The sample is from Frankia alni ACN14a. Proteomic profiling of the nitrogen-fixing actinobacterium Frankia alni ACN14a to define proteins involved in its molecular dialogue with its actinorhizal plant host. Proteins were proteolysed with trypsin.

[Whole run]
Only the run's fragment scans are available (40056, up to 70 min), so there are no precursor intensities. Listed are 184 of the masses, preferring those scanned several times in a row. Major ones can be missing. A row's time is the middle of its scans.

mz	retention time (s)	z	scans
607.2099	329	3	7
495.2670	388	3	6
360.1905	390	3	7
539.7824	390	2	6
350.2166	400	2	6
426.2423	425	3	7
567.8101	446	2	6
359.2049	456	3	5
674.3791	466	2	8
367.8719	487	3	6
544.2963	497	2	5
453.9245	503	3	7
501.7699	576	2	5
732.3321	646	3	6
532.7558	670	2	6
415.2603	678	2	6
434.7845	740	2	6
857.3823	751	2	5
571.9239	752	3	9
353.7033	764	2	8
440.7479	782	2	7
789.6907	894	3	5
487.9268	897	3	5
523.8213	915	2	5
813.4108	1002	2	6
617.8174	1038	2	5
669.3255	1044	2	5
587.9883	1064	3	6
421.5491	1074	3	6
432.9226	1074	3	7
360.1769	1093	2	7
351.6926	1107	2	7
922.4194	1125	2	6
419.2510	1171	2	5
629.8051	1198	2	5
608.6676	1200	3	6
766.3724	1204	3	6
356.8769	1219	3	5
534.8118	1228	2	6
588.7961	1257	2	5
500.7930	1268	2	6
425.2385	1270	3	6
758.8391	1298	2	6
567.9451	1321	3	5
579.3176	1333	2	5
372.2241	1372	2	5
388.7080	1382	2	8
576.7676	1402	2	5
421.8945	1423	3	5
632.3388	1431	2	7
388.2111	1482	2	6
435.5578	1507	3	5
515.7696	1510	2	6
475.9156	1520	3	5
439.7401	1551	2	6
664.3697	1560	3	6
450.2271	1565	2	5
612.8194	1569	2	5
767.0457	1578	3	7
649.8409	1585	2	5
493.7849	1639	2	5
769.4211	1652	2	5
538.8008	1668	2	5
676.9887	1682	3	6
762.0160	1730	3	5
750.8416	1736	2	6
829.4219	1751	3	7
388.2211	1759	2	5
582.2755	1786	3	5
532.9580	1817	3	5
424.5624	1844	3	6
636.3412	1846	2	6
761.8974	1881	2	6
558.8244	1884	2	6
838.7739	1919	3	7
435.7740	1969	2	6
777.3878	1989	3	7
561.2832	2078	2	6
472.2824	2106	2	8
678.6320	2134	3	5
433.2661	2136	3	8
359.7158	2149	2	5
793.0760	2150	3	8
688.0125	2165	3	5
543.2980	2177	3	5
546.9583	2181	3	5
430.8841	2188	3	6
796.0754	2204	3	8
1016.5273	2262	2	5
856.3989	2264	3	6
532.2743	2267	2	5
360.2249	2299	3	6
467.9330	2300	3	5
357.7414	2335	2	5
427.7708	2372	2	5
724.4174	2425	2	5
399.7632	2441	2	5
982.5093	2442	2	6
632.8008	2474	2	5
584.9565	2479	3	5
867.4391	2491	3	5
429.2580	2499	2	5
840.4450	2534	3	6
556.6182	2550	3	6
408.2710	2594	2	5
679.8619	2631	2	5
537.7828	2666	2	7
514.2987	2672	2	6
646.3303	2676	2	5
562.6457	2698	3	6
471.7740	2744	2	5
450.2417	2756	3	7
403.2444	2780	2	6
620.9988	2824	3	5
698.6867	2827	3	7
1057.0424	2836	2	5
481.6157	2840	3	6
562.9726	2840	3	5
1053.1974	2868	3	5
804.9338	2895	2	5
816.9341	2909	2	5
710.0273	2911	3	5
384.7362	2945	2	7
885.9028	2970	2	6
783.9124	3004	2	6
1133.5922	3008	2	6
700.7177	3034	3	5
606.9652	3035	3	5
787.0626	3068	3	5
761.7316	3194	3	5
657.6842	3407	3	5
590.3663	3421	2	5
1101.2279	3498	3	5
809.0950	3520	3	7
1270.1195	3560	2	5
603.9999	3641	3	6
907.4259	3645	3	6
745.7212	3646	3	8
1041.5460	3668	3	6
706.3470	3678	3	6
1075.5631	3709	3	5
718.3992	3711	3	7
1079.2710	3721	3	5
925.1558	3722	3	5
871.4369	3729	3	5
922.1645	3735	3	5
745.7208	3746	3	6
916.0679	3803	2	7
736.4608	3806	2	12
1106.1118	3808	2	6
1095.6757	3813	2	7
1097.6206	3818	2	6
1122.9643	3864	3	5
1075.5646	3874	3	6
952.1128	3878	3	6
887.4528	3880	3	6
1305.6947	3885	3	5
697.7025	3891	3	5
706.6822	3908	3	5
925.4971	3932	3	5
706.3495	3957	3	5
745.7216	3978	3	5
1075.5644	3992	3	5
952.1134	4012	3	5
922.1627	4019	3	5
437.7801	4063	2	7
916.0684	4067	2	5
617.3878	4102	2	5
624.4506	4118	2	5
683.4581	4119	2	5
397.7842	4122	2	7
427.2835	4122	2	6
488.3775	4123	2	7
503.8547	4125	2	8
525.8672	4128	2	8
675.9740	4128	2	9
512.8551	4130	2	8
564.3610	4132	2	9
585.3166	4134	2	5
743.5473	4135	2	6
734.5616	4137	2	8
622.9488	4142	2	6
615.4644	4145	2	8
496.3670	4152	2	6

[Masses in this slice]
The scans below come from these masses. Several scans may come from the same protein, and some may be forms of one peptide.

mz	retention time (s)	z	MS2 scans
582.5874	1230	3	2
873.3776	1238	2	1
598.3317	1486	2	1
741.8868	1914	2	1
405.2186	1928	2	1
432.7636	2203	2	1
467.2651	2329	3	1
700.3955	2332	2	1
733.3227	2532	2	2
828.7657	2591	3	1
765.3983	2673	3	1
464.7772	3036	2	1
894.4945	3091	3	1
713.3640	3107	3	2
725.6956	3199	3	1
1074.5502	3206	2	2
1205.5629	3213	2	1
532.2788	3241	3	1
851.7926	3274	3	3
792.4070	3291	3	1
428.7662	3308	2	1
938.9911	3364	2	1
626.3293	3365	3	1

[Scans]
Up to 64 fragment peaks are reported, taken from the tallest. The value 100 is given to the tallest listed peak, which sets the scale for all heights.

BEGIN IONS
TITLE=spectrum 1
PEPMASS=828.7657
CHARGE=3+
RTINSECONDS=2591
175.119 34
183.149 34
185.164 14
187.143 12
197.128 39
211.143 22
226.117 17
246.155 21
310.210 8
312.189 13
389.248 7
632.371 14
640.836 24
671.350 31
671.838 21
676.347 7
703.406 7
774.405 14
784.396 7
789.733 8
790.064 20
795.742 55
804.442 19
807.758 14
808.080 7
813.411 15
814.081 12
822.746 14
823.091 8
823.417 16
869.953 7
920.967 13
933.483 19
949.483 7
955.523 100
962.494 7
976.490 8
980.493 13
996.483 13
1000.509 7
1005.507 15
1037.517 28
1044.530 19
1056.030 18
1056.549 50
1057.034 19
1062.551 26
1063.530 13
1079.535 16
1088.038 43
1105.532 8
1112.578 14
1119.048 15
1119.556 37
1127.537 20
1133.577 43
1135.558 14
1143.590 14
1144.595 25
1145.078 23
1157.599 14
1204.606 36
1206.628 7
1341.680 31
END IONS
Sequence: VPLTSM[Oxidation]TINAVHAAEETAGSVNKK
ID confidence: 99%
Other candidates: nothing close
Protein: Oxidoreductase,alpha subunit (FRAAL1051, Q0RRU9)
Annotated peaks: internal PL-CO (183.15), b2 (197.13), internal PL (211.14), b3 (310.21), internal PLT (312.19), y3 (389.25), y6 (632.37), b12^2+ (640.84), y13^2+ (671.35), b13^2+ (676.35), y7 (703.41), y23^3+ (795.74), y8 (804.44), y16^2+ (813.41), precursor-H2O^3+ (822.75), precursor-NH3^3+ (823.09), y17^2+ (869.95), y9 (933.48), y20-CH4SO^2+ (1005.51), y20^2+ (1037.52), b10 (1044.53), y21-CH4SO^2+ (1056.03), y10 (1062.55), y21-NH3^2+ (1079.54), y21^2+ (1088.04), b22^2+ (1105.53), y22-CH4SO^2+ (1112.58), y11 (1133.58), y22-H2O^2+ (1135.56), b11 (1143.59), y22^2+ (1144.60), y12 (1204.61), y13 (1341.68)

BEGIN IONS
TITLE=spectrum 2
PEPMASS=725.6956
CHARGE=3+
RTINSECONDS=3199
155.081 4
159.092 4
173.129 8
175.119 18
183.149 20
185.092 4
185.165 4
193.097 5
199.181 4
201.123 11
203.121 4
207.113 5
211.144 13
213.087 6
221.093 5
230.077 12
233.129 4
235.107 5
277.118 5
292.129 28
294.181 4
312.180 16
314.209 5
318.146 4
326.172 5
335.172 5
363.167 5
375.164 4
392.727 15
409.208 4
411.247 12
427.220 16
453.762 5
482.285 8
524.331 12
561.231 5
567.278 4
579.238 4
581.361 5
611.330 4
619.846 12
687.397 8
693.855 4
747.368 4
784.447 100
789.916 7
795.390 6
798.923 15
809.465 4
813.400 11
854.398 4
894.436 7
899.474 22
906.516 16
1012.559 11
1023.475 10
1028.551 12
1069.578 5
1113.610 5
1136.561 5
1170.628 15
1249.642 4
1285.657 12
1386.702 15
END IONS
Sequence: AGYATDPLTDGTLDPYLVHR
ID confidence: 99%
Other candidates: nothing close
Protein: Oxidoreductase,alpha subunit (FRAAL1051, Q0RRU9)
Annotated peaks: y1 (175.12), internal PL-CO (183.15), internal DP-CO (185.09), internal GY-CO (193.10), internal YA-CO (207.11), internal PL (211.14), internal DP (213.09), internal GY (221.09), internal YA (235.11), b3 (292.13), y2 (312.18), internal DPL (326.17), a4 (335.17), b4 (363.17), y6^2+ (392.73), y3 (411.25), internal TDPL (427.22), y4 (524.33), b6-H2O (561.23), b6 (579.24), y5 (687.40), y12^2+ (693.86), y6 (784.45), y14-H2O^2+ (789.92), y14^2+ (798.92), y7 (899.47), y8 (1012.56), y9 (1113.61), y10 (1170.63), y11 (1285.66), y12 (1386.70)
Looks chimeric with: TVLIEFDSVEAAR/2 at m/z 725.38, with b2 (201.12), b3 (314.21), y7 (747.37), y8 (894.44), y9 (1023.48), y10 (1136.56), y11 (1249.64)

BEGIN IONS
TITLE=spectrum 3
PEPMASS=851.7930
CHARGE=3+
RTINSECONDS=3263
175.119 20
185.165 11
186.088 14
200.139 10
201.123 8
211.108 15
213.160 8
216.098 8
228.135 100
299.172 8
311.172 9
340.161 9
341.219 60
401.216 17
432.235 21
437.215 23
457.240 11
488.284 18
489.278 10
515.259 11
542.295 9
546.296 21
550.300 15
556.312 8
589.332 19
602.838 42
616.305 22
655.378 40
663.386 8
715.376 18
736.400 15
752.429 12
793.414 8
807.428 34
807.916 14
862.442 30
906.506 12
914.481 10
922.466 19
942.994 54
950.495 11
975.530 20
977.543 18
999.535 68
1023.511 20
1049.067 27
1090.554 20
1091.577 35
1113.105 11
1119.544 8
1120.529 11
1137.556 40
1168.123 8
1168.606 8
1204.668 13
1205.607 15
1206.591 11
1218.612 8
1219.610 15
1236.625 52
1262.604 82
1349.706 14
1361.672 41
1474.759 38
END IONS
Sequence: ANLKDLPPGANLIVNTDAFTGGNLK
ID confidence: 99%
Other candidates: nothing close
Protein: Oxidoreductase,alpha subunit (FRAAL1051, Q0RRU9)
Annotated peaks: b2 (186.09), internal TGG (216.10), b3 (299.17), internal PGAN (340.16), internal PPGAN (437.22), y5 (488.28), b10^2+ (489.28), b5 (542.30), b11^2+ (546.30), internal PPGANL (550.30), y6 (589.33), b12^2+ (602.84), b6 (655.38), y7 (736.40), b7 (752.43), b9 (906.51), y9 (922.47), b10 (977.54), y10 (1023.51), b11 (1091.58), y11-H2O (1119.54), y11-NH3 (1120.53), y11 (1137.56), b12 (1204.67), y12-H2O (1218.61), y12 (1236.63), y13 (1349.71)
Looks chimeric with: VQLVGDDLFVTNPER/2 at m/z 851.44, with y1 (175.12), b2 (228.14), b3 (341.22), y3 (401.22), y4 (515.26), y5 (616.31), y6 (715.38), y7 (862.44), y8 (975.53), y9 (1090.55), y11 (1262.60), y12 (1361.67), y13 (1474.76)

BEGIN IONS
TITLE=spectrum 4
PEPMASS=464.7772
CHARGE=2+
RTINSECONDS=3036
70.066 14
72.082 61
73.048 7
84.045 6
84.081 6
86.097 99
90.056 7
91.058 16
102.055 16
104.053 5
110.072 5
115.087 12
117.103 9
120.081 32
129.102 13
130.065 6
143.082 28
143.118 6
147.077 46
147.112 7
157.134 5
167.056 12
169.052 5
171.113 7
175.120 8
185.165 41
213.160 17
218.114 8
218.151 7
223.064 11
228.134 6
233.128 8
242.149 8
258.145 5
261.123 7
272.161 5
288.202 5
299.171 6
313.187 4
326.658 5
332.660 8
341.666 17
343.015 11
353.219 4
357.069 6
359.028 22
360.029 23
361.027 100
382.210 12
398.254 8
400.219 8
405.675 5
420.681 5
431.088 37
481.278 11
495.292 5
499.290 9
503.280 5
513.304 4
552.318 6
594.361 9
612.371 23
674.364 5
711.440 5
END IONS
Sequence: LVSALGAVAAG
ID confidence: 90%
Other candidates: nothing close
Protein: 5'-3' exonuclease (FRAAL3760, Q0RJA9)
Annotated peaks: V immonium (72.08), L/I immonium (86.10), y2 (147.08), a2 (185.17), b2 (213.16), y3 (218.11), internal GAV (228.13), internal ALG (242.15), internal VSA (258.15), internal SAL (272.16), y4-H2O (299.17), internal ALGA (313.19), b4-H2O (353.22), b7-H2O (594.36), b7 (612.37), b8 (711.44)

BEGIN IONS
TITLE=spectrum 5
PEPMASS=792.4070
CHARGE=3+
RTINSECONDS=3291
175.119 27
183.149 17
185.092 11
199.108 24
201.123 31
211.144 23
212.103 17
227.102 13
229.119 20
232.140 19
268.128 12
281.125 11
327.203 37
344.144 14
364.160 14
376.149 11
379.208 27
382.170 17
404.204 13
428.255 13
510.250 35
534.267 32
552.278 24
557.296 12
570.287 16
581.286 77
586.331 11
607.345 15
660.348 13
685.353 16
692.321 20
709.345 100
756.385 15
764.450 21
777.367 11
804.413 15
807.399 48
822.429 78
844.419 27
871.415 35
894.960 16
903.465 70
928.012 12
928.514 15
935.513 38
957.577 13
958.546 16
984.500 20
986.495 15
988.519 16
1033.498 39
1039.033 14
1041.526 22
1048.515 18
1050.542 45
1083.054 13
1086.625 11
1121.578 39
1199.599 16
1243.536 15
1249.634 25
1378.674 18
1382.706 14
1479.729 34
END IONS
Sequence: GGPSTGLPTKTEQADLLQAMFGR
ID confidence: 99%
Other candidates: nothing close
Protein: Oxidoreductase,alpha subunit (FRAAL1051, Q0RRU9)
Annotated peaks: y1 (175.12), internal LP-CO (183.15), internal PS (185.09), internal PT (199.11), internal DL-CO (201.12), internal LP (211.14), b3 (212.10), internal DL (229.12), y2 (232.14), b4-H2O (281.13), internal PTK (327.20), y3 (379.21), b5-H2O (382.17), y4 (510.25), b7-H2O (552.28), internal PTKTE (557.30), b7 (570.29), y5 (581.29), internal PTKTEQ (685.35), y6-NH3 (692.32), y6 (709.35), y14^2+ (804.41), y7 (822.43), y16^2+ (903.47), y8 (935.51), y18^2+ (988.52), y19^2+ (1039.03), y9 (1050.54), y10 (1121.58), y11 (1249.63), y12 (1378.67), y13 (1479.73)

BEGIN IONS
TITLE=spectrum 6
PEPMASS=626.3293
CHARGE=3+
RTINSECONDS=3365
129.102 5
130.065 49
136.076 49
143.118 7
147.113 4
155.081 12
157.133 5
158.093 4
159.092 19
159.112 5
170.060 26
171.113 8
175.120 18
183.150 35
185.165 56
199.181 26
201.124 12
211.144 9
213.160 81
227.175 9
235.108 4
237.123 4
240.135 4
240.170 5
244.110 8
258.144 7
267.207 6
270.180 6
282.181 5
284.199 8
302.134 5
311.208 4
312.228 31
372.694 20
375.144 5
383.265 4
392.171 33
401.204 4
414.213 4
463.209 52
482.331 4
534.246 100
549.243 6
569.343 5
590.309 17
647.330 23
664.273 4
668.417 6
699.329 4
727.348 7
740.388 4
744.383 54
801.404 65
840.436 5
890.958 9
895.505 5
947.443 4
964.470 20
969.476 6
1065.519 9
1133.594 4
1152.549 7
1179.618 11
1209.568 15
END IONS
Sequence: VLVLGWGSTYGPIAAGC[Carbamidomethyl]R
ID confidence: 99%
Other candidates: nothing close
Protein: Oxidoreductase,alpha subunit (FRAAL1051, Q0RRU9)
Annotated peaks: Y immonium (136.08), internal LG-CO (143.12), internal GP (155.08), y1-NH3 (158.09), W immonium (159.09), internal LG (171.11), y1 (175.12), internal PI-CO (183.15), a2 (185.17), internal PI (211.14), b2 (213.16), internal GW (244.11), internal VLG (270.18), internal PIA (282.18), b3 (312.23), y7^2+ (372.69), y3-NH3 (375.14), internal LVLG (383.27), y3 (392.17), y8^2+ (401.20), internal LGWG (414.21), y4 (463.21), b5 (482.33), y5 (534.25), y6 (647.33), b6 (668.42), y7 (744.38), y8 (801.40), b9-H2O (895.51), y9-NH3 (947.44), y9 (964.47), y10 (1065.52), b11 (1133.59), y11 (1152.55), y12 (1209.57)
Looks chimeric with: IIGLSVDPIELHDAWAK/3 at m/z 626.34, with y1 (147.11), b2 (227.18), b3 (284.20), y6 (727.35), y7 (840.44), y8 (969.48), y10 (1179.62)

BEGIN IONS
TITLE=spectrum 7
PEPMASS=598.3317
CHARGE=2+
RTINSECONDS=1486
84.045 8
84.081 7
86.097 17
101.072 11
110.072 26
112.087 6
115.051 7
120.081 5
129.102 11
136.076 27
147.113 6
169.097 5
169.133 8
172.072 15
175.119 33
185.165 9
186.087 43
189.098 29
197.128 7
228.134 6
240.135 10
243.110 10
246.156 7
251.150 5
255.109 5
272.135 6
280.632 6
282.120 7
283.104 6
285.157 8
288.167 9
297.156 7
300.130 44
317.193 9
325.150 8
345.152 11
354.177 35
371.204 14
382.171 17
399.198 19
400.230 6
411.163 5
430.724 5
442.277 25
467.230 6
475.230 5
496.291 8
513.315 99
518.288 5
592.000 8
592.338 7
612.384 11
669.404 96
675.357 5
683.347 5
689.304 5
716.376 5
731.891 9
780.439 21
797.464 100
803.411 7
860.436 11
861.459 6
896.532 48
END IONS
Sequence: GGGQVQGVPVAAR
ID confidence: 99%
Other candidates: nothing close
Protein: 5'-3' exonuclease (FRAAL3760, Q0RJA9)
Annotated peaks: Q-NH3 immonium (84.05), Q immonium (101.07), R-NH3 immonium (112.09), b2 (115.05), internal VP-CO (169.13), b3 (172.07), y1 (175.12), internal GQ (186.09), internal VP (197.13), internal QV (228.13), internal GGQ (243.11), y2 (246.16), a4 (272.14), b4-H2O (282.12), b4-NH3 (283.10), internal GQV (285.16), b4 (300.13), y3 (317.19), a5 (371.20), b5-NH3 (382.17), b5 (399.20), y5-NH3 (496.29), y5 (513.32), y6 (612.38), y7 (669.40), b8 (683.35), y8-NH3 (780.44), y8 (797.46), b10-H2O (861.46), y9 (896.53)

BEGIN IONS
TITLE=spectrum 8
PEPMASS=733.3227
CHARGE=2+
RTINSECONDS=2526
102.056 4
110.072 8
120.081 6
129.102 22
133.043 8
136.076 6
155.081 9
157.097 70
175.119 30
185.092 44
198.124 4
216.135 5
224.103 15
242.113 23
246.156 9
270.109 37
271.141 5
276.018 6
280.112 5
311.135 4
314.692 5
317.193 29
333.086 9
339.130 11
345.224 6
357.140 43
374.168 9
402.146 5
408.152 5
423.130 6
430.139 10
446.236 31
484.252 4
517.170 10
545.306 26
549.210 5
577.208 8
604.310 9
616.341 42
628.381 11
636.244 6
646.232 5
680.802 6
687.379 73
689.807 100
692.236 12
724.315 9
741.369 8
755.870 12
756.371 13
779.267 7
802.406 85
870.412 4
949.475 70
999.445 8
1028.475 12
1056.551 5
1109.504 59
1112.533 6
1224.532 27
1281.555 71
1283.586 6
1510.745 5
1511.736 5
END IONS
Sequence: SPGDC[Carbamidomethyl]FDAAVEAAR
ID confidence: 99%
Other candidates: nothing close
Protein: Oxidoreductase,alpha subunit (FRAAL1051, Q0RRU9)
Annotated peaks: E immonium (102.06), F immonium (120.08), C(cam) immonium (133.04), internal PG (155.08), a2 (157.10), y1 (175.12), b2 (185.09), b3-H2O (224.10), b3 (242.11), y2 (246.16), internal PGD (270.11), y3 (317.19), internal GDC[Carbamidomethyl] (333.09), b4-H2O (339.13), b4 (357.14), internal PGDC[Carbamidomethyl] (430.14), y4 (446.24), b5 (517.17), y5 (545.31), internal PGDC[Carbamidomethyl]F (577.21), y6 (616.34), b6-H2O (646.23), y13-H2O^2+ (680.80), y7 (687.38), y13^2+ (689.81), internal PGDC[Carbamidomethyl]FD (692.24), precursor-H2O^2+ (724.32), b7 (779.27), y8 (802.41), y9 (949.48), y10 (1109.50), y11 (1224.53), y12 (1281.56)

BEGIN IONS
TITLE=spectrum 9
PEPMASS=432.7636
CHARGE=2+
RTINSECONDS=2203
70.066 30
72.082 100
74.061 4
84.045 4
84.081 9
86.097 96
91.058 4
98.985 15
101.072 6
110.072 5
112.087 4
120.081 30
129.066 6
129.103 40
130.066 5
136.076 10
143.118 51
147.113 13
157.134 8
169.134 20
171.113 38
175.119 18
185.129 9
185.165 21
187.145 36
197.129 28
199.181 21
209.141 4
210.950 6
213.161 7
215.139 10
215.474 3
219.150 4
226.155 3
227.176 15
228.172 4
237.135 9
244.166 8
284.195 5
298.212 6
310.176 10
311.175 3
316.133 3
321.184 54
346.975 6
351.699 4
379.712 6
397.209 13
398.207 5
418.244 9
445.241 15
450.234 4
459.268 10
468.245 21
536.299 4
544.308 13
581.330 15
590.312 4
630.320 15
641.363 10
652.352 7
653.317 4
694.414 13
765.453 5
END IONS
Sequence: VALLASYK
ID confidence: 99%
Other candidates: nothing close
Protein: 5'-3' exonuclease (FRAAL3760, Q0RJA9)
Annotated peaks: V immonium (72.08), K-NH3 immonium (84.08), L/I immonium (86.10), y1-H2O (129.10), Y immonium (136.08), a2 (143.12), y1 (147.11), internal AL-CO (157.13), b2 (171.11), internal AL (185.13), internal LL-CO (199.18), internal LL (227.18), b3 (284.20), internal ALL (298.21), y2 (310.18), y3 (397.21), y4-H2O (450.23), y4 (468.25), y5 (581.33), y6 (694.41), y7 (765.45)

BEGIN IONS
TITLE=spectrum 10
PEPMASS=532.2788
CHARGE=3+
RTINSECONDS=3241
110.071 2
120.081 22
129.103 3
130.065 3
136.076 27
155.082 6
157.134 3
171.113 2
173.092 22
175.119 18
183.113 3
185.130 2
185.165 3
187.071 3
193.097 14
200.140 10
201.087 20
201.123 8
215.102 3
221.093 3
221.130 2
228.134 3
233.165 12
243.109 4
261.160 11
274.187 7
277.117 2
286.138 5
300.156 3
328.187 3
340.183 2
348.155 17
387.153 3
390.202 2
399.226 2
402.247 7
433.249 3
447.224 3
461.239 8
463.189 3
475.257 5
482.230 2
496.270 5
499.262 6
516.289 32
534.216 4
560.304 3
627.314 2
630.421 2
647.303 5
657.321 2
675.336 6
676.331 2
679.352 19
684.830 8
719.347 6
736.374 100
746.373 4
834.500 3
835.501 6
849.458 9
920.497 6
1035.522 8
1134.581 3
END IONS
Sequence: AEFLVDAIGYNQVR
ID confidence: 99%
Other candidates: nothing close
Protein: Oxidoreductase,alpha subunit (FRAAL1051, Q0RRU9)
Annotated peaks: F immonium (120.08), Y immonium (136.08), internal AI-CO (157.13), internal IG (171.11), a2 (173.09), y1 (175.12), internal AI (185.13), internal DA (187.07), internal GY-CO (193.10), internal QV-CO (200.14), b2 (201.09), internal VD (215.10), internal GY (221.09), internal QV (228.13), internal FL-CO (233.17), internal NQ (243.11), internal FL (261.16), y2 (274.19), internal EF (277.12), internal VDA (286.14), internal DAI (300.16), internal LVD (328.19), y5^2+ (340.18), b3 (348.16), internal EFL (390.20), internal LVDA (399.23), y3 (402.25), b4 (461.24), internal FLVD (475.26), y4-NH3 (499.26), y4 (516.29), b5 (560.30), b6-H2O (657.32), b6 (675.34), y5 (679.35), y6-NH3 (719.35), y6 (736.37), b7 (746.37), y7 (849.46), y8 (920.50), y9 (1035.52), y10 (1134.58)

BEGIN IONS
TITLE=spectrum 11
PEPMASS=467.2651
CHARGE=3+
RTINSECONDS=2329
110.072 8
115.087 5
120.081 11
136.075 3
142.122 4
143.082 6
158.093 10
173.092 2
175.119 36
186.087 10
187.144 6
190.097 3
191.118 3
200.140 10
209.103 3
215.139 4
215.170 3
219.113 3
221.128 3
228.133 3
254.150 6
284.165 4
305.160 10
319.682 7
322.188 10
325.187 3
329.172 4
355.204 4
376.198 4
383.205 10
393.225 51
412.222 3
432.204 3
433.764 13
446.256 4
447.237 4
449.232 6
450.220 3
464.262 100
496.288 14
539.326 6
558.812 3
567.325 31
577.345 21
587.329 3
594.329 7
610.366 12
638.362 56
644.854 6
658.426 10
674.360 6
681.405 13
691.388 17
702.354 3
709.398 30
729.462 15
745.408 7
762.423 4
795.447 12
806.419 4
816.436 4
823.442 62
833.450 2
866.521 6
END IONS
Sequence: RPEIAAANIAAFR
ID confidence: 99%
Other candidates: nothing close
Protein: Oxidoreductase,alpha subunit (FRAAL1051, Q0RRU9)
Annotated peaks: internal AA-CO (115.09), F immonium (120.08), internal AA (143.08), y1-NH3 (158.09), y1 (175.12), internal AN (186.09), internal AF-CO (191.12), internal NI-CO (200.14), internal AF (219.11), internal NI (228.13), b5^2+ (284.17), y2-NH3 (305.16), b6^2+ (319.68), y2 (322.19), b7^2+ (355.20), y3-NH3 (376.20), b3 (383.21), y3 (393.23), b8^2+ (412.22), y4-NH3 (447.24), y4 (464.26), b4 (496.29), a5 (539.33), b5 (567.33), y5 (577.35), a6 (610.37), b6 (638.36), y6-NH3 (674.36), a7 (681.41), y6 (691.39), b7 (709.40), y7 (762.42), a8 (795.45), b8-NH3 (806.42), y8-NH3 (816.44), b8 (823.44)

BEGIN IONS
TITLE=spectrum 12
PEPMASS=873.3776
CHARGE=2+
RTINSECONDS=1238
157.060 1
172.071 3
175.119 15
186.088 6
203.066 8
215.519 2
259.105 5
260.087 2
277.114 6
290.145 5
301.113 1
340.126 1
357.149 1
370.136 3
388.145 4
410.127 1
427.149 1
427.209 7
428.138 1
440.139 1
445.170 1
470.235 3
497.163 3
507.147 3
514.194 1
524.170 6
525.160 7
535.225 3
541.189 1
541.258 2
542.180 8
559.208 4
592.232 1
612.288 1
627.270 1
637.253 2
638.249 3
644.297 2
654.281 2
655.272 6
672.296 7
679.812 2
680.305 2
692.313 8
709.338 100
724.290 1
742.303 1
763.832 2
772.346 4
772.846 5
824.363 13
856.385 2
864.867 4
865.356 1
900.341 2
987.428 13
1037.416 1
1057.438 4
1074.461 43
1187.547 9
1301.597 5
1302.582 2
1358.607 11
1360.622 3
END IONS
Sequence: SDGQGNISYDPANHDR
ID confidence: 99%
Other candidates: nothing close
Protein: Oxidoreductase,alpha subunit (FRAAL1051, Q0RRU9)
Annotated peaks: internal GN (172.07), y1 (175.12), internal GQ (186.09), b2 (203.07), b3 (260.09), y2 (290.15), internal DGQ (301.11), internal GQGN (357.15), b4-H2O (370.14), b4 (388.15), y3 (427.21), b5-NH3 (428.14), b5 (445.17), internal PANHD (535.23), y4 (541.26), b6-NH3 (542.18), b6 (559.21), y5 (612.29), a7 (644.30), b7-H2O (654.28), b7-NH3 (655.27), b7 (672.30), y12^2+ (679.81), y6-NH3 (692.31), y6 (709.34), b8-NH3 (742.30), y14-NH3^2+ (763.83), y14^2+ (772.35), y14^2+ iso1 (772.85), y7 (824.36), precursor-NH3^2+ (864.87), y8 (987.43), b10 (1037.42), y9-NH3 (1057.44), y9 (1074.46), y10 (1187.55), y11 (1301.60), y12 (1358.61)

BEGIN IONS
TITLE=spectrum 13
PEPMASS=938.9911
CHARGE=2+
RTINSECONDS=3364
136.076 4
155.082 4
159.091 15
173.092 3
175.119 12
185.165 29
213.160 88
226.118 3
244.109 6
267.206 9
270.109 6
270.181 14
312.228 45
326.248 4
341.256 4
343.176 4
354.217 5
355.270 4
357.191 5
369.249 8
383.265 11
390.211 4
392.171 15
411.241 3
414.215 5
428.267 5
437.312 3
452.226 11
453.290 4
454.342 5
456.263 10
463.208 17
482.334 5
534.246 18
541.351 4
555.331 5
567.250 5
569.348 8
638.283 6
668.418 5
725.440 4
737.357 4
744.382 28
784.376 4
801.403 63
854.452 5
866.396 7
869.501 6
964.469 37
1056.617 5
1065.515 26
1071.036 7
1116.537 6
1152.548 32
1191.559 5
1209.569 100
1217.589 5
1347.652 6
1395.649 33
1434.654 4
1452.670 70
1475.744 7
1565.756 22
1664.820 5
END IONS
The same neutral mass as scan 6, in a different charge state and at about the same time. Shared peaks include that scan's y4, y5, y7, y8, y9, y10, y11 and y12.
Sequence: VLVLGWGSTYGPIAAGC[Carbamidomethyl]R
ID confidence: 99%
Other candidates: nothing close
Protein: Oxidoreductase,alpha subunit (FRAAL1051, Q0RRU9)
Annotated peaks: Y immonium (136.08), internal GP (155.08), W immonium (159.09), y1 (175.12), a2 (185.17), b2 (213.16), internal GW (244.11), internal VLG (270.18), b3 (312.23), internal LGW (357.19), internal LVLG (383.27), y3 (392.17), internal LGWG (414.22), a5 (454.34), internal VLGW (456.26), y4 (463.21), b5 (482.33), y5 (534.25), b6 (668.42), b7 (725.44), y7 (744.38), y8-NH3 (784.38), y8 (801.40), y9 (964.47), y10 (1065.52), y11 (1152.55), y12-H2O (1191.56), y12 (1209.57), y13 (1395.65), y14-H2O (1434.65), y14 (1452.67), y15 (1565.76), y16 (1664.82)

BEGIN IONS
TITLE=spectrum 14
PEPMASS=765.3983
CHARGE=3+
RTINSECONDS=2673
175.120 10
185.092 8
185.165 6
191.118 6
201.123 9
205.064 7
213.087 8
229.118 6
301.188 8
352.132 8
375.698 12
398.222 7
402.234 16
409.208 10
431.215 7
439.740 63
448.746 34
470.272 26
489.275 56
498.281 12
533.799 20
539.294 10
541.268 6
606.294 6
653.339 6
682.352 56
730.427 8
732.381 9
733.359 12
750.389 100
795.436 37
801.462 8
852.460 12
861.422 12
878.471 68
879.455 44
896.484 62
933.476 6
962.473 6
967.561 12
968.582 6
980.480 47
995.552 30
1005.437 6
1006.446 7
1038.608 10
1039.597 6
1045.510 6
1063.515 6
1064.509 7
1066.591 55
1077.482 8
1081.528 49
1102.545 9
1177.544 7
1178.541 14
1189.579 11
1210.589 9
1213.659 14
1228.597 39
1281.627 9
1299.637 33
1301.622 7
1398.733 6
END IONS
Sequence: REALPDLTVAFTTEPNHTGPK
ID confidence: 99%
Other candidates: nothing close
Protein: Oxidoreductase,alpha subunit (FRAAL1051, Q0RRU9)
Annotated peaks: internal PD-CO (185.09), internal TV (201.12), internal PD (213.09), internal DL (229.12), y3 (301.19), y7^2+ (375.70), b7^2+ (398.22), y4 (402.23), y8-H2O^2+ (431.22), b8-H2O^2+ (439.74), b8^2+ (448.75), b4 (470.27), b9-H2O^2+ (489.28), b9^2+ (498.28), b10^2+ (533.80), y5 (539.29), y10^2+ (541.27), y11-NH3^2+ (606.29), y6 (653.34), b6 (682.35), y7-H2O (732.38), y7-NH3 (733.36), y7 (750.39), b7 (795.44), y8-H2O (861.42), b8-H2O (878.47), b8-NH3 (879.46), b8 (896.48), y9-H2O (962.47), a9 (967.56), y9 (980.48), b9 (995.55), y10-H2O (1063.52), y10-NH3 (1064.51), b10 (1066.59), y10 (1081.53), y11-H2O (1210.59), b11 (1213.66), y11 (1228.60), y12-H2O (1281.63), y12 (1299.64), b13-NH3 (1398.73)

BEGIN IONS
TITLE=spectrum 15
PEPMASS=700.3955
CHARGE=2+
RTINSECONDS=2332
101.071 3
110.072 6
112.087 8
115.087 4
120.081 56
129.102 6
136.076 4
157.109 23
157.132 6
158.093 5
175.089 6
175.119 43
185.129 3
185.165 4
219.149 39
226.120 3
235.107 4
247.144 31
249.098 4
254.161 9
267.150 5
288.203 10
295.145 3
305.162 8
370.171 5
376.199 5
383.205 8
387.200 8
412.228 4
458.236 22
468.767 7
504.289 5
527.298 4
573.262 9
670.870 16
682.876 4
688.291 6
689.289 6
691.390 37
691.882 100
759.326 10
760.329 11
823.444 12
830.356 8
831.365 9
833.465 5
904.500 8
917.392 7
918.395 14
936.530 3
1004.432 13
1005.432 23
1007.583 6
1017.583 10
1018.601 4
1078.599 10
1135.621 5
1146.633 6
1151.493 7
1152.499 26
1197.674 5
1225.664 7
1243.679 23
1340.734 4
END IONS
Same neutral mass as scan 11, in a different charge state and at about the same time. Recurring here: that scan's b3, b8, b8^2+, y1 and y6.
Sequence: RPEIAAANIAAFR
ID confidence: 99%
Other candidates: nothing close
Protein: Oxidoreductase,alpha subunit (FRAAL1051, Q0RRU9)
Annotated peaks: R-NH3 immonium (112.09), F immonium (120.08), y1-H2O (157.11), internal IA-CO (157.13), y1-NH3 (158.09), y1 (175.12), internal IA (185.13), b2 (254.16), y2-NH3 (305.16), y3-NH3 (376.20), b3 (383.21), b8^2+ (412.23), b9^2+ (468.77), b10^2+ (504.29), y6 (691.39), precursor-NH3^2+ (691.88), b8 (823.44), y8 (833.47), y9 (904.50), b9 (936.53), y10 (1017.58), b11 (1078.60), y11 (1146.63), a12 (1197.67), b12 (1225.66), y12 (1243.68)
Looks chimeric with: VFFSSAADDAPDR/2 at m/z 699.32, with b2 (247.14), y3 (387.20), y4 (458.24), y5 (573.26), y6 (688.29), y7 (759.33), y9 (917.39), y10 (1004.43), y11 (1151.49)

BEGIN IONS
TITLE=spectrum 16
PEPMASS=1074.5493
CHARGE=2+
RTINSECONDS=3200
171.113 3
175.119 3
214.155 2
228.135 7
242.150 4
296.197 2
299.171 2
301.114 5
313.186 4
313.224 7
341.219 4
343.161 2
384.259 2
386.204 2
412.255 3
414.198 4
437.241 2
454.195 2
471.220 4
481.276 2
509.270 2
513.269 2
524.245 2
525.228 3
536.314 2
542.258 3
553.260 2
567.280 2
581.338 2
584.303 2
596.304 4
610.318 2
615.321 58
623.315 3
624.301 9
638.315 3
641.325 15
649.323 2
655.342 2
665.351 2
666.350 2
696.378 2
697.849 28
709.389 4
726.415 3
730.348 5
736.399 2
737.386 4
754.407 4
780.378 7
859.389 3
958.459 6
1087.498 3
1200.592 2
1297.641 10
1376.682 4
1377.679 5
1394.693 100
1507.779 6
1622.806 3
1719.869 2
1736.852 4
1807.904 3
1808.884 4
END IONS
Sequence: VAGIANDIPPLEVEDPSGQAR
ID confidence: 99%
Other candidates: nothing close
Protein: Oxidoreductase,alpha subunit (FRAAL1051, Q0RRU9)
Annotated peaks: b2 (171.11), y1 (175.12), b3 (228.14), internal AGI (242.15), internal IAN (299.17), internal AND (301.11), internal AGIA (313.19), a4 (313.22), b4 (341.22), internal NDI (343.16), a5 (384.26), b5 (412.26), internal IAND (414.20), internal PPLE (437.24), b6-NH3 (509.27), y6 (615.32), b7-H2O (623.32), b7-NH3 (624.30), b7 (641.33), y12^2+ (649.32), internal PPLEVE (665.35), y13^2+ (697.85), a8 (726.42), y7 (730.35), b8-H2O (736.40), b8-NH3 (737.39), b8 (754.41), y8 (859.39), y9 (958.46), y10 (1087.50), y11 (1200.59), y12 (1297.64), y13-H2O (1376.68), y13-H2O iso1 (1377.68), y13 (1394.69), y14 (1507.78), y15 (1622.81), y16 (1736.85)

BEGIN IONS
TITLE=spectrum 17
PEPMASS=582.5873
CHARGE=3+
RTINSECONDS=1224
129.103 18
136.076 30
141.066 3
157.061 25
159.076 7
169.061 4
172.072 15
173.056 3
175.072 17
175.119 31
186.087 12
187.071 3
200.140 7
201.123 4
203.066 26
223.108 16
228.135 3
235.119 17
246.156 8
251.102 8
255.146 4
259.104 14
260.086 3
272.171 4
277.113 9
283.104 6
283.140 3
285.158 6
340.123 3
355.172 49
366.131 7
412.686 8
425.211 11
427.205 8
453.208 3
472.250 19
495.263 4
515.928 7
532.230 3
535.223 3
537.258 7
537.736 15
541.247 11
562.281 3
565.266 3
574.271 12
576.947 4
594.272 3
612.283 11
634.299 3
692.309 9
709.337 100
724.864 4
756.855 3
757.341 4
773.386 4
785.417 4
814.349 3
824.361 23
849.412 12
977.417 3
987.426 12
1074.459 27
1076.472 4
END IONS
The same neutral mass as scan 12, in a different charge state and at about the same time. Shared peaks include scan 12's y1, y3, y4, y5, y6, y7, y8 and y9.
Sequence: SDGQGNISYDPANHDR
ID confidence: 99%
Other candidates: nothing close
Protein: Oxidoreductase,alpha subunit (FRAAL1051, Q0RRU9)
Annotated peaks: Y immonium (136.08), internal GN (172.07), internal DG (173.06), a2 (175.07), y1 (175.12), internal GQ (186.09), internal NI-CO (200.14), internal IS (201.12), b2 (203.07), internal SY-CO (223.11), internal NI (228.14), internal SY (251.10), b3 (260.09), internal PAN (283.14), y6^2+ (355.17), internal SYD (366.13), y7^2+ (412.69), y3 (427.21), internal PANHD (535.22), y9^2+ (537.74), y4 (541.25), y10^2+ (594.27), y5 (612.28), y6-NH3 (692.31), y6 (709.34), y7 (824.36), y8 (987.43), y9 (1074.46)

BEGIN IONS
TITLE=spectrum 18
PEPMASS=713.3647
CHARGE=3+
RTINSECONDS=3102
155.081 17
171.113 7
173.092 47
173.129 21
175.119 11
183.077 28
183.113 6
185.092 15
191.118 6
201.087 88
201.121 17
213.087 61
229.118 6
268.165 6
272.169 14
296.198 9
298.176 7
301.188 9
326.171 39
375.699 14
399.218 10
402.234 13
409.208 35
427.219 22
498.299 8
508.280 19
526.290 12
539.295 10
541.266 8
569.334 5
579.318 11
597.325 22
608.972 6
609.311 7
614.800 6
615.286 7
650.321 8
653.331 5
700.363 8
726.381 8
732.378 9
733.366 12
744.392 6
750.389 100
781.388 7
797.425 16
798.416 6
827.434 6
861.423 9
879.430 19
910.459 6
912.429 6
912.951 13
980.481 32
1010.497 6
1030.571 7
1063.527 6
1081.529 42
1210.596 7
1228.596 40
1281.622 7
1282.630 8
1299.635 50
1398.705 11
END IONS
Relative to scan 14, the neutral mass is about 156.10 Da lighter. Shared peaks include that scan's y6, y7, y7^2+, y9, y10, y10^2+, y11 and y12.
Sequence: EALPDLTVAFTTEPNHTGPK
ID confidence: 99%
Other candidates: nothing close
Protein: Oxidoreductase,alpha subunit (FRAAL1051, Q0RRU9)
Annotated peaks: internal GP (155.08), internal VA (171.11), a2 (173.09), b2-H2O (183.08), internal PD-CO (185.09), b2 (201.09), internal PD (213.09), internal DL (229.12), y3 (301.19), internal LPD (326.17), y7^2+ (375.70), y4 (402.23), internal PDLT (427.22), internal PDLTV (526.29), y5 (539.30), y10^2+ (541.27), internal PDLTVA (597.33), y11^2+ (614.80), y12^2+ (650.32), y6 (653.33), y7-H2O (732.38), y7-NH3 (733.37), y7 (750.39), y8-H2O (861.42), y8 (879.43), y9 (980.48), y10-H2O (1063.53), y10 (1081.53), y11-H2O (1210.60), y11 (1228.60), y12-H2O (1281.62), y12-H2O iso1 (1282.63), y12 (1299.64), y13 (1398.71)

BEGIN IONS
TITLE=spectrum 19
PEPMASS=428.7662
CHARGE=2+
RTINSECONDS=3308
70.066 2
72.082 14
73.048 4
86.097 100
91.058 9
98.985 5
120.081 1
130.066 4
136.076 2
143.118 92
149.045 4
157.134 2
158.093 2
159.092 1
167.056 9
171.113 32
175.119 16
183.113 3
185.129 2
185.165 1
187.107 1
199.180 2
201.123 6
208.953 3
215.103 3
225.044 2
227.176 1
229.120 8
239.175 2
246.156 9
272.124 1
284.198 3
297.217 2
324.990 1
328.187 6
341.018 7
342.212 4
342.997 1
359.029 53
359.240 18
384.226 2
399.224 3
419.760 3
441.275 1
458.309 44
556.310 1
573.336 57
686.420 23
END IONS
Sequence: GLLDVLAR
ID confidence: 99%
Other candidates: nothing close
Protein: 5'-3' exonuclease (FRAAL3760, Q0RJA9)
Annotated peaks: V immonium (72.08), L/I immonium (86.10), a2 (143.12), internal LA-CO (157.13), y1-NH3 (158.09), b2 (171.11), y1 (175.12), internal LA (185.13), internal DV-CO (187.11), internal LL-CO (199.18), internal LD-CO (201.12), internal DV (215.10), internal LL (227.18), internal LD (229.12), y2 (246.16), b3 (284.20), internal LDV (328.19), y3-NH3 (342.21), y3 (359.24), b4 (399.22), precursor-H2O^2+ (419.76), y4 (458.31), y5-NH3 (556.31), y5 (573.34), y6 (686.42)

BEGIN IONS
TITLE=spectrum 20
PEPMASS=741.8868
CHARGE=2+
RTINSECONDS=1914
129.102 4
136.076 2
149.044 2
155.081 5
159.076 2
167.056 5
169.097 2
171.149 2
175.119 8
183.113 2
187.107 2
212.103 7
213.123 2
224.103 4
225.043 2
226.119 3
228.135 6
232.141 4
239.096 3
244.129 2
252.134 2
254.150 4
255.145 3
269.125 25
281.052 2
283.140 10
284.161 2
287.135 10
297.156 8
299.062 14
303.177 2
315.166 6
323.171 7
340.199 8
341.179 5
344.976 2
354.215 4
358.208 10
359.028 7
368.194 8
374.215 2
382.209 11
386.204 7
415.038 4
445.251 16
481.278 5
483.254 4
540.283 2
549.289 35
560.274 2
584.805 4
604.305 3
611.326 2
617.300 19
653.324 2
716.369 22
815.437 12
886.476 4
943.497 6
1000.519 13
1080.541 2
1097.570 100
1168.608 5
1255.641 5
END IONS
Sequence: AGVSAPGGAVVGDAAAGR
ID confidence: 99%
Other candidates: nothing close
Protein: 5'-3' exonuclease (FRAAL3760, Q0RJA9)
Annotated peaks: internal PG (155.08), internal SA (159.08), internal AP (169.10), y1 (175.12), internal VS (187.11), internal PGG (212.10), internal APG (226.12), b3 (228.14), y2 (232.14), internal GVS (244.13), internal APGG (283.14), b4-H2O (297.16), y3 (303.18), b4 (315.17), a5 (358.21), b5-H2O (368.19), y4 (374.22), internal PGGAV (382.21), b5 (386.20), y5 (445.25), internal PGGAVV (481.28), b6 (483.25), b7 (540.28), y13^2+ (549.29), y6 (560.27), y14^2+ (584.81), y7 (617.30), y8 (716.37), y9 (815.44), y10 (886.48), y11 (943.50), y12 (1000.52), y13-NH3 (1080.54), y13 (1097.57), y14 (1168.61), y15 (1255.64)

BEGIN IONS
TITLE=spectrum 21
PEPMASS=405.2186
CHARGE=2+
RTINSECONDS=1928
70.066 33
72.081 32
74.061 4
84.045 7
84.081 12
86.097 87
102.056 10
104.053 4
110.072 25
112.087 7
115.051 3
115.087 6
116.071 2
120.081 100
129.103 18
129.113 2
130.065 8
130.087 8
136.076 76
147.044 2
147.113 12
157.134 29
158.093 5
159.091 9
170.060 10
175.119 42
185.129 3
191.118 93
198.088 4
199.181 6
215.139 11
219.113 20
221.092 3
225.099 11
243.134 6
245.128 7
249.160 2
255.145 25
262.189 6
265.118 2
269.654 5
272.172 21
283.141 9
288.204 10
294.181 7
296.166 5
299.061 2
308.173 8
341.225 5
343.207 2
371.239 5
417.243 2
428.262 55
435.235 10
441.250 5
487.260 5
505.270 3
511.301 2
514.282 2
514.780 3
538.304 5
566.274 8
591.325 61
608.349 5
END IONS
Sequence: AFYGVPR
ID confidence: 99%
Other candidates: nothing close
Protein: 5'-3' exonuclease (FRAAL3760, Q0RJA9)
Annotated peaks: P immonium (70.07), V immonium (72.08), R-NH3 immonium (112.09), F immonium (120.08), R immonium (129.11), Y immonium (136.08), y1-NH3 (158.09), y1 (175.12), a2 (191.12), b2 (219.11), internal YG (221.09), y2-NH3 (255.15), y2 (272.17), y5^2+ (296.17), y3 (371.24), y4 (428.26), y5 (591.33)

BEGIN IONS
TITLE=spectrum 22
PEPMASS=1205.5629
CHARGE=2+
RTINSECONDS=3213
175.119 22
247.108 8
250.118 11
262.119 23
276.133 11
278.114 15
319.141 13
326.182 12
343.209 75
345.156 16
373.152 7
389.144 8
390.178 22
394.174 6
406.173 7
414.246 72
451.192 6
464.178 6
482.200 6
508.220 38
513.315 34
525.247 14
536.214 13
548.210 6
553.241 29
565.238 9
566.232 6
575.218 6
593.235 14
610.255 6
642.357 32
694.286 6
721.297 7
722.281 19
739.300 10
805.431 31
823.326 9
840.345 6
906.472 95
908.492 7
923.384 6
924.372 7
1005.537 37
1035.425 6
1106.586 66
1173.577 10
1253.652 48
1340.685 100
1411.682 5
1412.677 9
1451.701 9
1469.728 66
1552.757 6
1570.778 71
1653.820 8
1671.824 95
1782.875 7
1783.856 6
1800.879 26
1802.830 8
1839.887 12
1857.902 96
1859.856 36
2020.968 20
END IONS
Sequence: AGFNYGETTESFTVTYEVAPAR
ID confidence: 99%
Other candidates: nothing close
Protein: Oxidoreductase,alpha subunit (FRAAL1051, Q0RRU9)
Annotated peaks: y1 (175.12), internal NY-CO (250.12), internal FN (262.12), b3 (276.13), internal NY (278.11), internal GFN (319.14), y3-NH3 (326.18), y3 (343.21), b4-NH3 (373.15), b4 (390.18), y4 (414.25), internal NYGE (464.18), y5 (513.32), a5 (525.25), b5-NH3 (536.21), b5 (553.24), b6-NH3 (593.24), y6 (642.36), b7-H2O (721.30), b7-NH3 (722.28), b7 (739.30), b8-NH3 (823.33), b8 (840.35), y8 (906.47), b9-H2O (923.38), b9-NH3 (924.37), y9 (1005.54), y10 (1106.59), y11 (1253.65), y12 (1340.69), y13 (1469.73), y14-H2O (1552.76), y14 (1570.78), y15-H2O (1653.82), y15 (1671.82), y16 (1800.88), y17-H2O (1839.89), y17 (1857.90), y18 (2020.97)

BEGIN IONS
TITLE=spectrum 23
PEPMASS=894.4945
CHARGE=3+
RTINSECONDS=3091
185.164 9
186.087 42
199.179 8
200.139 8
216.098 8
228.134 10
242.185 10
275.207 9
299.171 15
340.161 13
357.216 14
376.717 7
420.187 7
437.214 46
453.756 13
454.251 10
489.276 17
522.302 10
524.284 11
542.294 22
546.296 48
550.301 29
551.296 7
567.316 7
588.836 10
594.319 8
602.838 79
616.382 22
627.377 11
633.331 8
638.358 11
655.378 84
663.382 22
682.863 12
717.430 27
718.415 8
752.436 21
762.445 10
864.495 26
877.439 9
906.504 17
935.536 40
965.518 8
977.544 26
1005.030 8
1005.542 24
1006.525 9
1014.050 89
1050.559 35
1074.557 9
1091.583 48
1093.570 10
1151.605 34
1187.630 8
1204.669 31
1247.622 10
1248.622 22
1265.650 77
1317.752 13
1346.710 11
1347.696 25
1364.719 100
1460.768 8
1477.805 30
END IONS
Relative to scan 3, this peptide measures about 128.10 Da heavier. Recurring here: scan 3's b7, b9, b10, b10^2+, b11, b11^2+, b12 and b12^2+. Moved by the same mass: that scan's y5 to 616.38 (y6 here), y6 to 717.43 (y7 here), y7 to 864.50 (y8 here), y9 to 1050.56 (y10 here), y10 to 1151.61 (y11 here).
Sequence: ANLKDLPPGANLIVNTDAFTGGNLKK
ID confidence: 99%
Other candidates: nothing close
Protein: Oxidoreductase,alpha subunit (FRAAL1051, Q0RRU9)
Annotated peaks: b2 (186.09), internal NL-CO (200.14), internal NT (216.10), internal NL (228.13), internal LK (242.19), y2 (275.21), b3 (299.17), internal PGAN (340.16), internal LKD (357.22), b7^2+ (376.72), internal PPGAN (437.21), b9^2+ (453.76), b10^2+ (489.28), b5-H2O (524.28), b5 (542.29), b11^2+ (546.30), internal PPGANL (550.30), b12-NH3^2+ (594.32), b12^2+ (602.84), y6 (616.38), y12^2+ (633.33), b6-NH3 (638.36), b6 (655.38), y13^2+ (682.86), y7 (717.43), b7 (752.44), y8 (864.50), b9 (906.50), y9 (935.54), y19^2+ (965.52), b10 (977.54), y20-NH3^2+ (1005.54), y20^2+ (1014.05), y10 (1050.56), b11-NH3 (1074.56), b11 (1091.58), y11 (1151.61), b12 (1204.67), y12-NH3 (1248.62), y12 (1265.65), b13 (1317.75), y13-H2O (1346.71), y13-NH3 (1347.70), y13 (1364.72), y14-NH3 (1460.77), y14 (1477.81)

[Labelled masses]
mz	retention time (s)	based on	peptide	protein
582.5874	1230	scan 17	SDGQGNISYDPANHDR	Oxidoreductase,alpha subunit (Q0RRU9)
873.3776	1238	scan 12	SDGQGNISYDPANHDR	Oxidoreductase,alpha subunit (Q0RRU9)
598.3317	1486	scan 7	GGGQVQGVPVAAR	5'-3' exonuclease (Q0RJA9)
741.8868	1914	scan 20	AGVSAPGGAVVGDAAAGR	5'-3' exonuclease (Q0RJA9)
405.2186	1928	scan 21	AFYGVPR	5'-3' exonuclease (Q0RJA9)
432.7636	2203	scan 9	VALLASYK	5'-3' exonuclease (Q0RJA9)
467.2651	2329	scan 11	RPEIAAANIAAFR	Oxidoreductase,alpha subunit (Q0RRU9)
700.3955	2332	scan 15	RPEIAAANIAAFR	Oxidoreductase,alpha subunit (Q0RRU9)
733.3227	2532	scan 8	SPGDC[Carbamidomethyl]FDAAVEAAR	Oxidoreductase,alpha subunit (Q0RRU9)
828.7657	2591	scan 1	VPLTSM[Oxidation]TINAVHAAEETAGSVNKK	Oxidoreductase,alpha subunit (Q0RRU9)
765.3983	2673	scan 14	REALPDLTVAFTTEPNHTGPK	Oxidoreductase,alpha subunit (Q0RRU9)
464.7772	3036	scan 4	LVSALGAVAAG	5'-3' exonuclease (Q0RJA9)
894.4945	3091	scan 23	ANLKDLPPGANLIVNTDAFTGGNLKK	Oxidoreductase,alpha subunit (Q0RRU9)
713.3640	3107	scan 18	EALPDLTVAFTTEPNHTGPK	Oxidoreductase,alpha subunit (Q0RRU9)
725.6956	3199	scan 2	AGYATDPLTDGTLDPYLVHR	Oxidoreductase,alpha subunit (Q0RRU9)
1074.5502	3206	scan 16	VAGIANDIPPLEVEDPSGQAR	Oxidoreductase,alpha subunit (Q0RRU9)
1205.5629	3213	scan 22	AGFNYGETTESFTVTYEVAPAR	Oxidoreductase,alpha subunit (Q0RRU9)
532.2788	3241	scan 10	AEFLVDAIGYNQVR	Oxidoreductase,alpha subunit (Q0RRU9)
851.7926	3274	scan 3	ANLKDLPPGANLIVNTDAFTGGNLK	Oxidoreductase,alpha subunit (Q0RRU9)
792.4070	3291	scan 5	GGPSTGLPTKTEQADLLQAMFGR	Oxidoreductase,alpha subunit (Q0RRU9)
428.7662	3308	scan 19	GLLDVLAR	5'-3' exonuclease (Q0RJA9)
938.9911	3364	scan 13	VLVLGWGSTYGPIAAGC[Carbamidomethyl]R	Oxidoreductase,alpha subunit (Q0RRU9)
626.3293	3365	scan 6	VLVLGWGSTYGPIAAGC[Carbamidomethyl]R	Oxidoreductase,alpha subunit (Q0RRU9)

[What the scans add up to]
- Scans 1, 2, 3, 5, 6, 8, 10, 11, 12, 13, 14, 15, 16, 17, 18, 22 and 23: 14 peptides of Oxidoreductase,alpha subunit (FRAAL1051, Q0RRU9). These scans cover residues 126-195, 231-265, 379-401, 414-427, 456-476, 512-527, 536-574 and 624-637 of its 656 residues.
- Scans 4, 7, 9, 19, 20 and 21: 6 peptides of 5'-3' exonuclease (FRAAL3760, Q0RJA9). These scans cover residues 35-41, 56-63, 87-94, 105-122, 309-321 and 379-389 of its 389 residues.